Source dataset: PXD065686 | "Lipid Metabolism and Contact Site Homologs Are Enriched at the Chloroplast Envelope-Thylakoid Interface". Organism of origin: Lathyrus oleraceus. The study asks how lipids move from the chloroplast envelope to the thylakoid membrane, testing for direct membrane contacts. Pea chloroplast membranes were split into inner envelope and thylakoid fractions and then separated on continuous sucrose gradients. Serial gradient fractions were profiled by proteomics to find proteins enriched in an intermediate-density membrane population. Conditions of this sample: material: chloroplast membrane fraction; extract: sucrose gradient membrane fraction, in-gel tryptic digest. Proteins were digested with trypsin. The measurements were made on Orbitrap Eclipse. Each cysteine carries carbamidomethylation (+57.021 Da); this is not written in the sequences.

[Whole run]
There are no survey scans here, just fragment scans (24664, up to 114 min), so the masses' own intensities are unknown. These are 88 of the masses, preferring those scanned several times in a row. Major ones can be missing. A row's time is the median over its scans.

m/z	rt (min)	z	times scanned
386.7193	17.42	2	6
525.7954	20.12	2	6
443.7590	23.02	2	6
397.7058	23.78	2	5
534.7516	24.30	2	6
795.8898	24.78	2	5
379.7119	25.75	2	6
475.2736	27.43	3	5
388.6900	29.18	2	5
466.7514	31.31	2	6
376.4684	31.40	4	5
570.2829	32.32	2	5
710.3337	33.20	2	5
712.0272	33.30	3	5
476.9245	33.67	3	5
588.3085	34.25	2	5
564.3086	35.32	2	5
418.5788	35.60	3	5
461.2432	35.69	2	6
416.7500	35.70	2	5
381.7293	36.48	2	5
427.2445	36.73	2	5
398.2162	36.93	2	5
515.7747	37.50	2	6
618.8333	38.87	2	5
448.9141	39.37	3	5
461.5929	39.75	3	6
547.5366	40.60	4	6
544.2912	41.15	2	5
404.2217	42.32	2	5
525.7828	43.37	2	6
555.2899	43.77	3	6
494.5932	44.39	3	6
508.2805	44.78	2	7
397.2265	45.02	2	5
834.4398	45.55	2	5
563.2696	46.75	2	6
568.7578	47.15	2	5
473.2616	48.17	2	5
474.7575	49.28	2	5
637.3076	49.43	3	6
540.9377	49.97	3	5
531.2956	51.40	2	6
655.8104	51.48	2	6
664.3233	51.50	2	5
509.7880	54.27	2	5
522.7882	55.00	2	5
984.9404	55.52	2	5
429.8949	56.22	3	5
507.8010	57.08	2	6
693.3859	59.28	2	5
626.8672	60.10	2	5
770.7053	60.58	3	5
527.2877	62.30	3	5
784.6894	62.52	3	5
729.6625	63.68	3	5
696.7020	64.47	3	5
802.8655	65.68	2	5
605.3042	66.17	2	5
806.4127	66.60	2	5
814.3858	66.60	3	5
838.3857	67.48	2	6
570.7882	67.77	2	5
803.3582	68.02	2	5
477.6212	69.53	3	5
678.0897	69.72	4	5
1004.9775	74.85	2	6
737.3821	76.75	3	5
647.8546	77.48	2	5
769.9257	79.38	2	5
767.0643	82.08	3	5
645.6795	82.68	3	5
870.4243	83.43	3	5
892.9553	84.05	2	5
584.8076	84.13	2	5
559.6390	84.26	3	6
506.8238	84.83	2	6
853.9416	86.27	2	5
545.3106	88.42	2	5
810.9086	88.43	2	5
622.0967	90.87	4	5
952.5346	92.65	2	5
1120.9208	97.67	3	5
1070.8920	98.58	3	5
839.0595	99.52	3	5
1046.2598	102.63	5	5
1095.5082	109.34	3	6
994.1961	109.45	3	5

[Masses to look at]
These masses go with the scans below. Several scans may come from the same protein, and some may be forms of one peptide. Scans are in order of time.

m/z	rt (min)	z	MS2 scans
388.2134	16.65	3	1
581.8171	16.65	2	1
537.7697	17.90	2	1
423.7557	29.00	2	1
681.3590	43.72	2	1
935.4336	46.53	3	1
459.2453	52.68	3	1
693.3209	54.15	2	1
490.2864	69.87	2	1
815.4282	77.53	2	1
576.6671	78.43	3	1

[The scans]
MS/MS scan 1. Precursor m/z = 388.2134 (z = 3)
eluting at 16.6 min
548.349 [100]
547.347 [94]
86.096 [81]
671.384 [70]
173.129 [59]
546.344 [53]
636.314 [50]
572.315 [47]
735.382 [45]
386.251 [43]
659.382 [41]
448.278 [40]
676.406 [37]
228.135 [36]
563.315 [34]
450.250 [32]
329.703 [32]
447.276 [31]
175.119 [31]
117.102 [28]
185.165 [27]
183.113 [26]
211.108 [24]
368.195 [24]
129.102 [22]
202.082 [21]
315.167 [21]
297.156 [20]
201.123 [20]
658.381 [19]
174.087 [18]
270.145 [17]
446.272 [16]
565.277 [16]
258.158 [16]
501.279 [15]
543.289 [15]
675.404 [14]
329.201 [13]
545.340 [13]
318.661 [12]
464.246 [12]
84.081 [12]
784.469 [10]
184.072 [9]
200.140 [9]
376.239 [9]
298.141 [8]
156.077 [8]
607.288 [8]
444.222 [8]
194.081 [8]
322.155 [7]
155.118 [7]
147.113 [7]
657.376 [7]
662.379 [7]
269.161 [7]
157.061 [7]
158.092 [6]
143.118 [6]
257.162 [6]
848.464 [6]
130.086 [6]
Best hit: INSIVADM[+15.9949]RK
Match confidence: 99%
Protein: Uncharacterized protein (KIW84_051591, A0A9D4WMH7)
What each peak is: L/I immonium at 86.096, y6-CH4SO at 671.384, y5 at 636.314, y5-CH4SO at 572.315, y6 at 735.382, y3-CH4SO at 386.251, b2 at 228.135, y3 at 450.250, b2-NH3 at 211.108, y6++ at 368.195, y1-H2O at 129.102, b3 at 315.167, b3-H2O at 297.156, y4 at 565.277, y4-CH4SO at 501.279, y5++ at 318.661, K-NH3 immonium at 84.081, y7-CH4SO at 784.469, a2 at 200.140, b3-NH3 at 298.141, y1 at 147.113, y7 at 848.464, y1-NH3 at 130.086

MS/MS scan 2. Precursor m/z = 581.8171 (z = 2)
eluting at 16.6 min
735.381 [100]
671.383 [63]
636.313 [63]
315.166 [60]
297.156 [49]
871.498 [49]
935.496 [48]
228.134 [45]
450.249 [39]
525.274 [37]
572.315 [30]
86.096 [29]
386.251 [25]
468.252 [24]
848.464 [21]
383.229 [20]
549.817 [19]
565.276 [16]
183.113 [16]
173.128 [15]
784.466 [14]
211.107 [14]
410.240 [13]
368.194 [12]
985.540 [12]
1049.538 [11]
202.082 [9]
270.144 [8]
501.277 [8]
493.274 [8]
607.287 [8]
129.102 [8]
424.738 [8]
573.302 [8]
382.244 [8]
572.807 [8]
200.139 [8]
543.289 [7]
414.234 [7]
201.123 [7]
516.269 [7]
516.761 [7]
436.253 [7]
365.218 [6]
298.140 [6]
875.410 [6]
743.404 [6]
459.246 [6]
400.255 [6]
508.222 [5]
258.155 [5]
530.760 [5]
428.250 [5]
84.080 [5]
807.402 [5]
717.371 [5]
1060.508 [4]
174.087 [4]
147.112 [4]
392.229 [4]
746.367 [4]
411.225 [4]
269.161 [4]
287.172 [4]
Same neutral mass as scan 1, at another charge and at about the same time. The peaks in common include scan 1's b3, y1, y3, y4, y5, y6, y6++ and y7.
Best hit: INSIVADM[+15.9949]RK
Match confidence: 99%
Protein: Uncharacterized protein (KIW84_051591, A0A9D4WMH7)
What each peak is: y6 at 735.381, y6-CH4SO at 671.383, y5 at 636.313, b3 at 315.166, b3-H2O at 297.156, y8-CH4SO at 871.498, y8 at 935.496, b2 at 228.134, y3 at 450.249, y9++ at 525.274, y5-CH4SO at 572.315, L/I immonium at 86.096, y3-CH4SO at 386.251, y8++ at 468.252, y7 at 848.464, precursor-CH4SO++ at 549.817, y4 at 565.276, internal-SI-H2O at 183.113, internal-SI-CO at 173.128, y7-CH4SO at 784.466, b2-NH3 at 211.107, b4-H2O at 410.240, y6++ at 368.194, y9-CH4SO at 985.540, y9 at 1049.538, internal-NS at 202.082, y4-CH4SO at 501.277, y9-CH4SO++ at 493.274, y1-H2O at 129.102, y7++ at 424.738, precursor-NH3++ at 573.302, precursor-H2O++ at 572.807, a2 at 200.139, internal-NSIV at 414.234, internal-SI at 201.123, y9-H2O++ at 516.269, y9-NH3++ at 516.761, y8-CH4SO++ at 436.253, b3-NH3 at 298.140, y8-H2O++ at 459.246, a4 at 400.255, b4 at 428.250, K-NH3 immonium at 84.080, y6-H2O at 717.371, internal-NS-CO at 174.087, y1 at 147.112, b4-NH3 at 411.225, a3 at 287.172

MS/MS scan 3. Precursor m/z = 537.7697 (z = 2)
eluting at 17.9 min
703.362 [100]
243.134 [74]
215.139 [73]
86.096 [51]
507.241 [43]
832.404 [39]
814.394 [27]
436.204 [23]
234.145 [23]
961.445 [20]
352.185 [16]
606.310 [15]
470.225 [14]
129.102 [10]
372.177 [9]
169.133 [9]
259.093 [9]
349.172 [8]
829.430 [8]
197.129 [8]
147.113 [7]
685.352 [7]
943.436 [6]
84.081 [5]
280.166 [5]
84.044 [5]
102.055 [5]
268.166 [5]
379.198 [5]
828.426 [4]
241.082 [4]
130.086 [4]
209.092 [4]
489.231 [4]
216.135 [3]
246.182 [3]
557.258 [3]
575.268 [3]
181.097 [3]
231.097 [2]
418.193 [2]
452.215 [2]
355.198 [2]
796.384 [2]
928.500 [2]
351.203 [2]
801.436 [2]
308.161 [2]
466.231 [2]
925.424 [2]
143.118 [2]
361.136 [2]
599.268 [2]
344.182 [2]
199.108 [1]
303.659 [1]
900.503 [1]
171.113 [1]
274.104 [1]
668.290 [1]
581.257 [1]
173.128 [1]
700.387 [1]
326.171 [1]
Best hit: IEEPVASDSK
Match confidence: 99%
Protein: Uncharacterized protein (KIW84_051591, A0A9D4WMH7)
What each peak is: y7 at 703.362, b2 at 243.134, a2 at 215.139, L/I immonium at 86.096, y5 at 507.241, y8 at 832.404, y8-H2O at 814.394, y4 at 436.204, y2 at 234.145, y9 at 961.445, y7++ at 352.185, y6 at 606.310, internal-PVASD at 470.225, y1-H2O at 129.102, b3 at 372.177, internal-PV-CO at 169.133, internal-EE at 259.093, y3 at 349.172, internal-PV at 197.129, y1 at 147.113, y7-H2O at 685.352, y9-H2O at 943.436, K-NH3 immonium at 84.081, E-H2O immonium at 84.044, E immonium at 102.055, internal-PVA at 268.166, internal-EE-H2O at 241.082, y1-NH3 at 130.086, y5-H2O at 489.231, y2-H2O at 216.135, internal-PVASDS at 557.258, internal-EE-CO at 231.097, y4-H2O at 418.193, internal-PVAS at 355.198, internal-EPV-H2O at 308.161, internal-VA-CO at 143.118, internal-ASDS at 361.136, a3 at 344.182, y6++ at 303.659, internal-VA at 171.113, internal-ASD at 274.104, internal-EPV at 326.171

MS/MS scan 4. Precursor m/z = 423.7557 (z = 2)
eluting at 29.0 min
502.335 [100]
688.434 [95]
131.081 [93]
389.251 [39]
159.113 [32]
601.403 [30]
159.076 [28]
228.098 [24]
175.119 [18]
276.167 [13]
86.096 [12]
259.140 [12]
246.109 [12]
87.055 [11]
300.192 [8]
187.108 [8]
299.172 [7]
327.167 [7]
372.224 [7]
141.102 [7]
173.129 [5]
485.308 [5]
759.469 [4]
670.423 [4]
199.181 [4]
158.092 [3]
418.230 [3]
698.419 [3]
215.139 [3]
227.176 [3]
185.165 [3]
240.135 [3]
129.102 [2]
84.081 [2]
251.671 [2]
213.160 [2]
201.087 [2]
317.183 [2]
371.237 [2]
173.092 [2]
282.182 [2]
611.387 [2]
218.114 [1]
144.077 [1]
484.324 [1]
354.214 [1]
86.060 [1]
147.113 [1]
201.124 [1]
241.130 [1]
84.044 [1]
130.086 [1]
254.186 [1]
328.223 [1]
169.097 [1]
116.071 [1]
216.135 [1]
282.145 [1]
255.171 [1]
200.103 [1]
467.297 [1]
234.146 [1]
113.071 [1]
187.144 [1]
Best hit: SASVLLTR
Match confidence: 99%
Protein: Uncharacterized protein (KIW84_051591, A0A9D4WMH7)
What each peak is: y4 at 502.335, y6 at 688.434, a2 at 131.081, y3 at 389.251, internal-SV-CO at 159.113, y5 at 601.403, b2 at 159.076, b3-H2O at 228.098, y1 at 175.119, y2 at 276.167, L/I immonium at 86.096, y2-NH3 at 259.140, b3 at 246.109, internal-SVL at 300.192, internal-SV at 187.108, b4-H2O at 327.167, y3-NH3 at 372.224, y4-NH3 at 485.308, y7 at 759.469, y6-H2O at 670.423, internal-LL-CO at 199.181, y1-NH3 at 158.092, internal-LT at 215.139, internal-LL at 227.176, internal-VL-CO at 185.165, y4++ at 251.671, internal-VL at 213.160, y3-H2O at 371.237, internal-SVL-H2O at 282.182, a3 at 218.114, y4-H2O at 484.324, internal-LLT at 328.223, internal-SV-H2O at 169.097, internal-LT-CO at 187.144

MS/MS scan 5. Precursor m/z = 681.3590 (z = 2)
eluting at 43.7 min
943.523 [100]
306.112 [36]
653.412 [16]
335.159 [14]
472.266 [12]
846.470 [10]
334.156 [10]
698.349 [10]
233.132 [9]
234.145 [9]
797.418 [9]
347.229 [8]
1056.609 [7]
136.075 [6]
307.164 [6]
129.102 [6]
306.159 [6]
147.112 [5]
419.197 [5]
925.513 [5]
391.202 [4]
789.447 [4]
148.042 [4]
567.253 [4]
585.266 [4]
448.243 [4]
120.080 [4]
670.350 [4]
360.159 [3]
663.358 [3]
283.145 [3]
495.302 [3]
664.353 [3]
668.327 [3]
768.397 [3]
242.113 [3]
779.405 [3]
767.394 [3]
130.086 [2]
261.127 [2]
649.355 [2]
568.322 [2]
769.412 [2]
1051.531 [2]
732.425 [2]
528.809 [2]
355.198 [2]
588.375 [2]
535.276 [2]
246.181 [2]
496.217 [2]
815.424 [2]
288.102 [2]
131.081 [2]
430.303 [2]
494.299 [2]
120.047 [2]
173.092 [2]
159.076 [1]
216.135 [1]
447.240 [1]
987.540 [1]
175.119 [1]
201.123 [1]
Best hit: SAM[+15.9949]LPGGGSGTALVK
Match confidence: 99%
Protein: Uncharacterized protein (KIW84_051591, A0A9D4WMH7)
What each peak is: y11 at 943.523, b3 at 306.112, y11++ at 472.266, y10 at 846.470, internal-M[+15.9949]L-CO at 233.132, y12 at 1056.609, y1-H2O at 129.102, y1 at 147.112, b4 at 419.197, y11-H2O at 925.513, a4 at 391.202, y9 at 789.447, b3-CH4SO at 242.113, y1-NH3 at 130.086, internal-M[+15.9949]L at 261.127, y8 at 732.425, y12++ at 528.809, b4-CH4SO at 355.198, y6 at 588.375, y2 at 246.181, b3-H2O at 288.102, a2 at 131.081, y4 at 430.303, internal-TA at 173.092, b2 at 159.076

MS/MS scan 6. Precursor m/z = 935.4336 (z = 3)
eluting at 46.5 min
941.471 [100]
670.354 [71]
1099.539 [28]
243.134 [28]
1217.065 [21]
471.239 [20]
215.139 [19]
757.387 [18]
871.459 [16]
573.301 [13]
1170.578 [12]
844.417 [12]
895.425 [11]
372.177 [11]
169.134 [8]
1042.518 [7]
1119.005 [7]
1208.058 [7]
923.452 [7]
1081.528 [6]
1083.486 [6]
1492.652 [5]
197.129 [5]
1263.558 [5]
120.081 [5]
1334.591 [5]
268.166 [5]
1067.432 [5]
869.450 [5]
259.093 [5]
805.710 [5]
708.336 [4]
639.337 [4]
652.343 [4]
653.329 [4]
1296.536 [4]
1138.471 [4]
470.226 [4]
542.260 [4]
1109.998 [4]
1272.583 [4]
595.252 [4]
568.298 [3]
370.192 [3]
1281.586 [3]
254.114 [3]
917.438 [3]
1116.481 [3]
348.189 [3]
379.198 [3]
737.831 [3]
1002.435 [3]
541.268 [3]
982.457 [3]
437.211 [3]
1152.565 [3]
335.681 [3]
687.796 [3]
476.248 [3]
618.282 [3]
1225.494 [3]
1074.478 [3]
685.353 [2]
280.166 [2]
Against scan 3, the neutral mass is about 1729.75 Da heavier. Shared peaks include that scan's b2 and b3. Shifted by that mass, divided by the ion's charge: scan 3's y7++ to 1217.065 (y25++ here).
Best hit: IEEPVASDSKSDDNFAGTPSSPPGANSK
Match confidence: 99%
Protein: Uncharacterized protein (KIW84_051591, A0A9D4WMH7)
What each peak is: y10 at 941.471, y7 at 670.354, y12 at 1099.539, b2 at 243.134, y25++ at 1217.065, y10++ at 471.239, a2 at 215.139, y8 at 757.387, y6 at 573.301, y13 at 1170.578, y9 at 844.417, b3 at 372.177, internal-PV-CO at 169.134, y11 at 1042.518, y23++ at 1119.005, y25-H2O++ at 1208.058, y12-H2O at 1081.528, y22++ at 1083.486, internal-PV at 197.129, F immonium at 120.081, internal-PVA at 268.166, internal-EE at 259.093, b6 at 639.337, y7-H2O at 652.343, y7-NH3 at 653.329, internal-PVASD at 470.226, y23-H2O++ at 1109.998, y26-H2O++ at 1272.583, b5 at 568.298, y8-H2O++ at 370.192, y26++ at 1281.586, y3 at 348.189, y8++ at 379.198, y12-H2O++ at 541.268, y20++ at 982.457, y13-H2O at 1152.565, y7++ at 335.681, y5 at 476.248, y22-H2O++ at 1074.478

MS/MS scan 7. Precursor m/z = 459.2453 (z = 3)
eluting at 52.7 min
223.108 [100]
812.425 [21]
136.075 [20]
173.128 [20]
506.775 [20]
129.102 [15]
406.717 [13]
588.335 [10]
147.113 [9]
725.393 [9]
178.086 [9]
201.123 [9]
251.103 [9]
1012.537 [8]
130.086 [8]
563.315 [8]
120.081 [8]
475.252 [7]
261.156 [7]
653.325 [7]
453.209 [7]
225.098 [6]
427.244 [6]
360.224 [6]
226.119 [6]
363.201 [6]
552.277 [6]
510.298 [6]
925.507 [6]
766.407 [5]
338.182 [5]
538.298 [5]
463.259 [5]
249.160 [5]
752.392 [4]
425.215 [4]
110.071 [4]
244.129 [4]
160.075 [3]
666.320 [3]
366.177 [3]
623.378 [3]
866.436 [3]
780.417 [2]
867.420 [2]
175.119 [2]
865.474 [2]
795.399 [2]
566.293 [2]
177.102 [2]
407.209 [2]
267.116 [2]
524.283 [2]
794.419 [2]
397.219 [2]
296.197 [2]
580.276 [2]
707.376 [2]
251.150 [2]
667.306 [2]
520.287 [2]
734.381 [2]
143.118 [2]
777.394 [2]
Best hit: SYISISHLDVNK
Match confidence: 99%
Protein: Uncharacterized protein (KIW84_051591, A0A9D4WMH7)
What each peak is: a2 at 223.108, y7 at 812.425, Y immonium at 136.075, internal-IS-CO at 173.128, y9++ at 506.775, y1-H2O at 129.102, y7++ at 406.717, y5 at 588.335, y1 at 147.113, y6 at 725.393, internal-IS at 201.123, b2 at 251.103, y9 at 1012.537, y1-NH3 at 130.086, y10++ at 563.315, y4 at 475.252, y2 at 261.156, internal-SHLD at 453.209, internal-SH at 225.098, y3 at 360.224, y6++ at 363.201, y8 at 925.507, internal-ISH at 338.182, y8++ at 463.259, internal-SISH at 425.215, H immonium at 110.071, y2-NH3 at 244.129, internal-HLD at 366.177, y7-NH3 at 795.399, y7-H2O at 794.419, internal-HL at 251.150

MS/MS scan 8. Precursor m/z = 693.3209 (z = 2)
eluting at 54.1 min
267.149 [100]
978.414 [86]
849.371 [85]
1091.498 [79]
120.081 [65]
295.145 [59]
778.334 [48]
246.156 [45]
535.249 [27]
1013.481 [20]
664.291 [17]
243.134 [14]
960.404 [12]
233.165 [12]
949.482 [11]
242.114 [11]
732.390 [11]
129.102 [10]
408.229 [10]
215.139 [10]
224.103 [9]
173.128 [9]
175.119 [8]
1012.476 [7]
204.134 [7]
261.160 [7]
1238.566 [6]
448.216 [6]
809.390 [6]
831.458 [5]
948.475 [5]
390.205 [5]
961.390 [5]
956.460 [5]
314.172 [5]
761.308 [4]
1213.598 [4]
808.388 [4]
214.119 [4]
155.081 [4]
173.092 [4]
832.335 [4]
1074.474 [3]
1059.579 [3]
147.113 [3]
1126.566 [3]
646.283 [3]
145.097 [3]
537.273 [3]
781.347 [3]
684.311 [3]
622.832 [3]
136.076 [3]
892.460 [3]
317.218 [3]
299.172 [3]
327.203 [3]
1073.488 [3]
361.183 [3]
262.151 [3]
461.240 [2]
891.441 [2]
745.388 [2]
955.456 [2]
Best hit: FFLEANESSDAR
Match confidence: 99%
Protein: Uncharacterized protein (KIW84_051591, A0A9D4WMH7)
What each peak is: a2 at 267.149, y9 at 978.414, y8 at 849.371, y10 at 1091.498, F immonium at 120.081, b2 at 295.145, y7 at 778.334, y2 at 246.156, y5 at 535.249, y6 at 664.291, internal-LE at 243.134, y9-H2O at 960.404, internal-FL-CO at 233.165, b3 at 408.229, internal-LE-CO at 215.139, y1 at 175.119, internal-FL at 261.160, y11 at 1238.566, y4 at 448.216, internal-FLE at 390.205, y9-NH3 at 961.390, internal-LEA at 314.172, y7-NH3 at 761.308, y10-NH3 at 1074.474, y6-H2O at 646.283, b4 at 537.273, precursor-H2O++ at 684.311, y10-H2O at 1073.488, y3 at 361.183, internal-FLEA at 461.240
Probable co-eluting peptide: ATSLGFDM[+15.9949]QTLGK (2+, m/z 692.84): y1 at 147.113, b2 at 173.092, y2 at 204.134, y3 at 317.218, y7 at 808.388, y8 at 955.456, y9 at 1012.476

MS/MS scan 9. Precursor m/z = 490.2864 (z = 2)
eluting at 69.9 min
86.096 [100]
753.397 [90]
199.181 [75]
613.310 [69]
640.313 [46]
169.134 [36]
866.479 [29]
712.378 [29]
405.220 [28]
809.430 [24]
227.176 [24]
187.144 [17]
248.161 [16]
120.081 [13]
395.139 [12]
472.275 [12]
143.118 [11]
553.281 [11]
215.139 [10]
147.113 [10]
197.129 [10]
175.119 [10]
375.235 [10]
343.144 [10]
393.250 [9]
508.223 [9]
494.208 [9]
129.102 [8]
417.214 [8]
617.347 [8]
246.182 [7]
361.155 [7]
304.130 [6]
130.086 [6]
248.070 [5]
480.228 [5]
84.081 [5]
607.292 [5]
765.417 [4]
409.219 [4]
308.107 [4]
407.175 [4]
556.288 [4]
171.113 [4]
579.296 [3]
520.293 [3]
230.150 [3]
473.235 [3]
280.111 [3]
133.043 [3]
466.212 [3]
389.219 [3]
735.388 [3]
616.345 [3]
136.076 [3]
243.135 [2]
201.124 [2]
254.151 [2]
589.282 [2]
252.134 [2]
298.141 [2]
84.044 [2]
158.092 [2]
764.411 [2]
Best hit: ILISCFVK
Match confidence: 99%
Protein: Uncharacterized protein (KIW84_051591, A0A9D4WMH7)
What each peak is: L/I immonium at 86.096, y6 at 753.397, a2 at 199.181, y5 at 640.313, y7 at 866.479, b2 at 227.176, F immonium at 120.081, internal-SCF at 395.139, y4 at 553.281, y1 at 147.113, internal-ISC-H2O at 343.144, y3 at 393.250, internal-ISCF at 508.223, internal-SCFV at 494.208, y1-H2O at 129.102, y2 at 246.182, internal-ISC at 361.155, y1-NH3 at 130.086, internal-SC at 248.070, K-NH3 immonium at 84.081, internal-CF at 308.107, internal-CFV at 407.175, internal-CF-CO at 280.111, C(cam) immonium at 133.043, y6-H2O at 735.388, internal-IS at 201.124
Probable co-eluting peptide: VAPVGFFSR (2+, m/z 490.27): b2 at 171.113, y1 at 175.119, y3 at 409.219, y4 at 556.288, y5 at 613.310, y6 at 712.378, y7 at 809.430

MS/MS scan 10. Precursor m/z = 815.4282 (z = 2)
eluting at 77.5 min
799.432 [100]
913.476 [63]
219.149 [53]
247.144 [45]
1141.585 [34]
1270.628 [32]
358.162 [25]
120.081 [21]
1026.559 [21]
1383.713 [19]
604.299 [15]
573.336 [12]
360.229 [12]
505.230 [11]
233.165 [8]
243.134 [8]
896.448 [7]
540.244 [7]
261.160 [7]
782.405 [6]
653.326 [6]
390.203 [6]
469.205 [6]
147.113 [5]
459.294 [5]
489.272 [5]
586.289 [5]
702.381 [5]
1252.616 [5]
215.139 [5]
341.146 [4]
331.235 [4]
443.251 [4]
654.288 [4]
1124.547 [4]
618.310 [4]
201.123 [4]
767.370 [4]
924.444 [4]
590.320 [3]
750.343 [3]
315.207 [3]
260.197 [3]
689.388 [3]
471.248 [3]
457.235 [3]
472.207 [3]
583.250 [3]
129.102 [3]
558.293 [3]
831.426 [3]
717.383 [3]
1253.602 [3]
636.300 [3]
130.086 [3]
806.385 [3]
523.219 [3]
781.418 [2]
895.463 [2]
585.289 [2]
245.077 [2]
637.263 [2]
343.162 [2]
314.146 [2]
Best hit: VFLEDINPENQALK
Match confidence: 99%
Protein: Uncharacterized protein (KIW84_051591, A0A9D4WMH7)
What each peak is: y7 at 799.432, y8 at 913.476, a2 at 219.149, b2 at 247.144, y10 at 1141.585, y11 at 1270.628, internal-LED at 358.162, F immonium at 120.081, y9 at 1026.559, y12 at 1383.713, b5 at 604.299, y5 at 573.336, b3 at 360.229, internal-FLED at 505.230, internal-FL-CO at 233.165, internal-LE at 243.134, y8-NH3 at 896.448, internal-PENQA at 540.244, internal-FL at 261.160, y7-NH3 at 782.405, internal-PENQAL at 653.326, internal-FLE at 390.203, internal-PENQ at 469.205, y1 at 147.113, y4 at 459.294, b4 at 489.272, b5-H2O at 586.289, y6 at 702.381, y11-H2O at 1252.616, internal-LE-CO at 215.139, internal-NPE at 341.146, y3 at 331.235, y2 at 260.197, a6 at 689.388, internal-LEDI at 471.248, internal-EDIN at 472.207, y1-H2O at 129.102, b7 at 831.426, b6 at 717.383, y11-NH3 at 1253.602, y1-NH3 at 130.086, y7-H2O at 781.418, y8-H2O at 895.463, internal-ED at 245.077, internal-DIN at 343.162, internal-NQA at 314.146

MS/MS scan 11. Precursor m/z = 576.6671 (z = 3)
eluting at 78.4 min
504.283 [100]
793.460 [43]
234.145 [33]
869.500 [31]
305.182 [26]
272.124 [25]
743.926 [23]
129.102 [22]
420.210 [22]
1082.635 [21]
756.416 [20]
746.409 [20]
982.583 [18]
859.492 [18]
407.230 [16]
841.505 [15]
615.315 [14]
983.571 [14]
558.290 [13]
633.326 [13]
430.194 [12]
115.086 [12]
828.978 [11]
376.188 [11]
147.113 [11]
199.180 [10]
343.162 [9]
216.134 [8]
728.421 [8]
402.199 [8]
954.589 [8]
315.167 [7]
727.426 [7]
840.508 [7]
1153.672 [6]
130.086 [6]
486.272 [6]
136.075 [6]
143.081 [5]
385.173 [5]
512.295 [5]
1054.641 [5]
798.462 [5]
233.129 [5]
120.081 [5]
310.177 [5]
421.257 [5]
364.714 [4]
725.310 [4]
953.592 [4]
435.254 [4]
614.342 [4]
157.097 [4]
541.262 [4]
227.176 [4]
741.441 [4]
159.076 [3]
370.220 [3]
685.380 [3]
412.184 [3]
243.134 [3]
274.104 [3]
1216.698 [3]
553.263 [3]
Best hit: AAVNRPFLLIEPPYK
Match confidence: 99%
Protein: Uncharacterized protein (KIW84_051591, A0A9D4WMH7)
What each peak is: y4 at 504.283, y13++ at 793.460, b8 at 869.500, y12++ at 743.926, y1-H2O at 129.102, b7 at 756.416, y6 at 746.409, b9 at 982.583, y7 at 859.492, y3 at 407.230, a8 at 841.505, y5-H2O at 615.315, y5 at 633.326, a2 at 115.086, y14++ at 828.978, y1 at 147.113, internal-LL-CO at 199.180, a7 at 728.421, a9 at 954.589, y1-NH3 at 130.086, y4-H2O at 486.272, Y immonium at 136.075, b2 at 143.081, b5 at 512.295, F immonium at 120.081, y2 at 310.177, b8++ at 435.254, internal-LL at 227.176, internal-VNR at 370.220, internal-IE at 243.134, y10 at 1216.698

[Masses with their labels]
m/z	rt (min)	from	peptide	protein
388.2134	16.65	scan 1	INSIVADM[+15.9949]RK	Uncharacterized protein (A0A9D4WMH7)
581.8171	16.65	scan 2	INSIVADM[+15.9949]RK	Uncharacterized protein (A0A9D4WMH7)
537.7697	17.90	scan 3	IEEPVASDSK	Uncharacterized protein (A0A9D4WMH7)
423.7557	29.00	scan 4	SASVLLTR	Uncharacterized protein (A0A9D4WMH7)
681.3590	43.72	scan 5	SAM[+15.9949]LPGGGSGTALVK	Uncharacterized protein (A0A9D4WMH7)
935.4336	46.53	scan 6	IEEPVASDSKSDDNFAGTPSSPPGANSK	Uncharacterized protein (A0A9D4WMH7)
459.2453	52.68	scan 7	SYISISHLDVNK	Uncharacterized protein (A0A9D4WMH7)
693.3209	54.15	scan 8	FFLEANESSDAR	Uncharacterized protein (A0A9D4WMH7)
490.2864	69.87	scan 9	ILISCFVK	Uncharacterized protein (A0A9D4WMH7)
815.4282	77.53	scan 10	VFLEDINPENQALK	Uncharacterized protein (A0A9D4WMH7)
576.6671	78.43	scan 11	AAVNRPFLLIEPPYK	Uncharacterized protein (A0A9D4WMH7)

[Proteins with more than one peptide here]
- Scans 1, 2, 3, 4, 5, 6, 7, 8, 9, 10 and 11: 10 peptides of Uncharacterized protein (KIW84_051591, A0A9D4WMH7). These scans cover residues 90-112, 232-243, 374-395, 412-433, 493-507 and 531-558 of its 687 residues.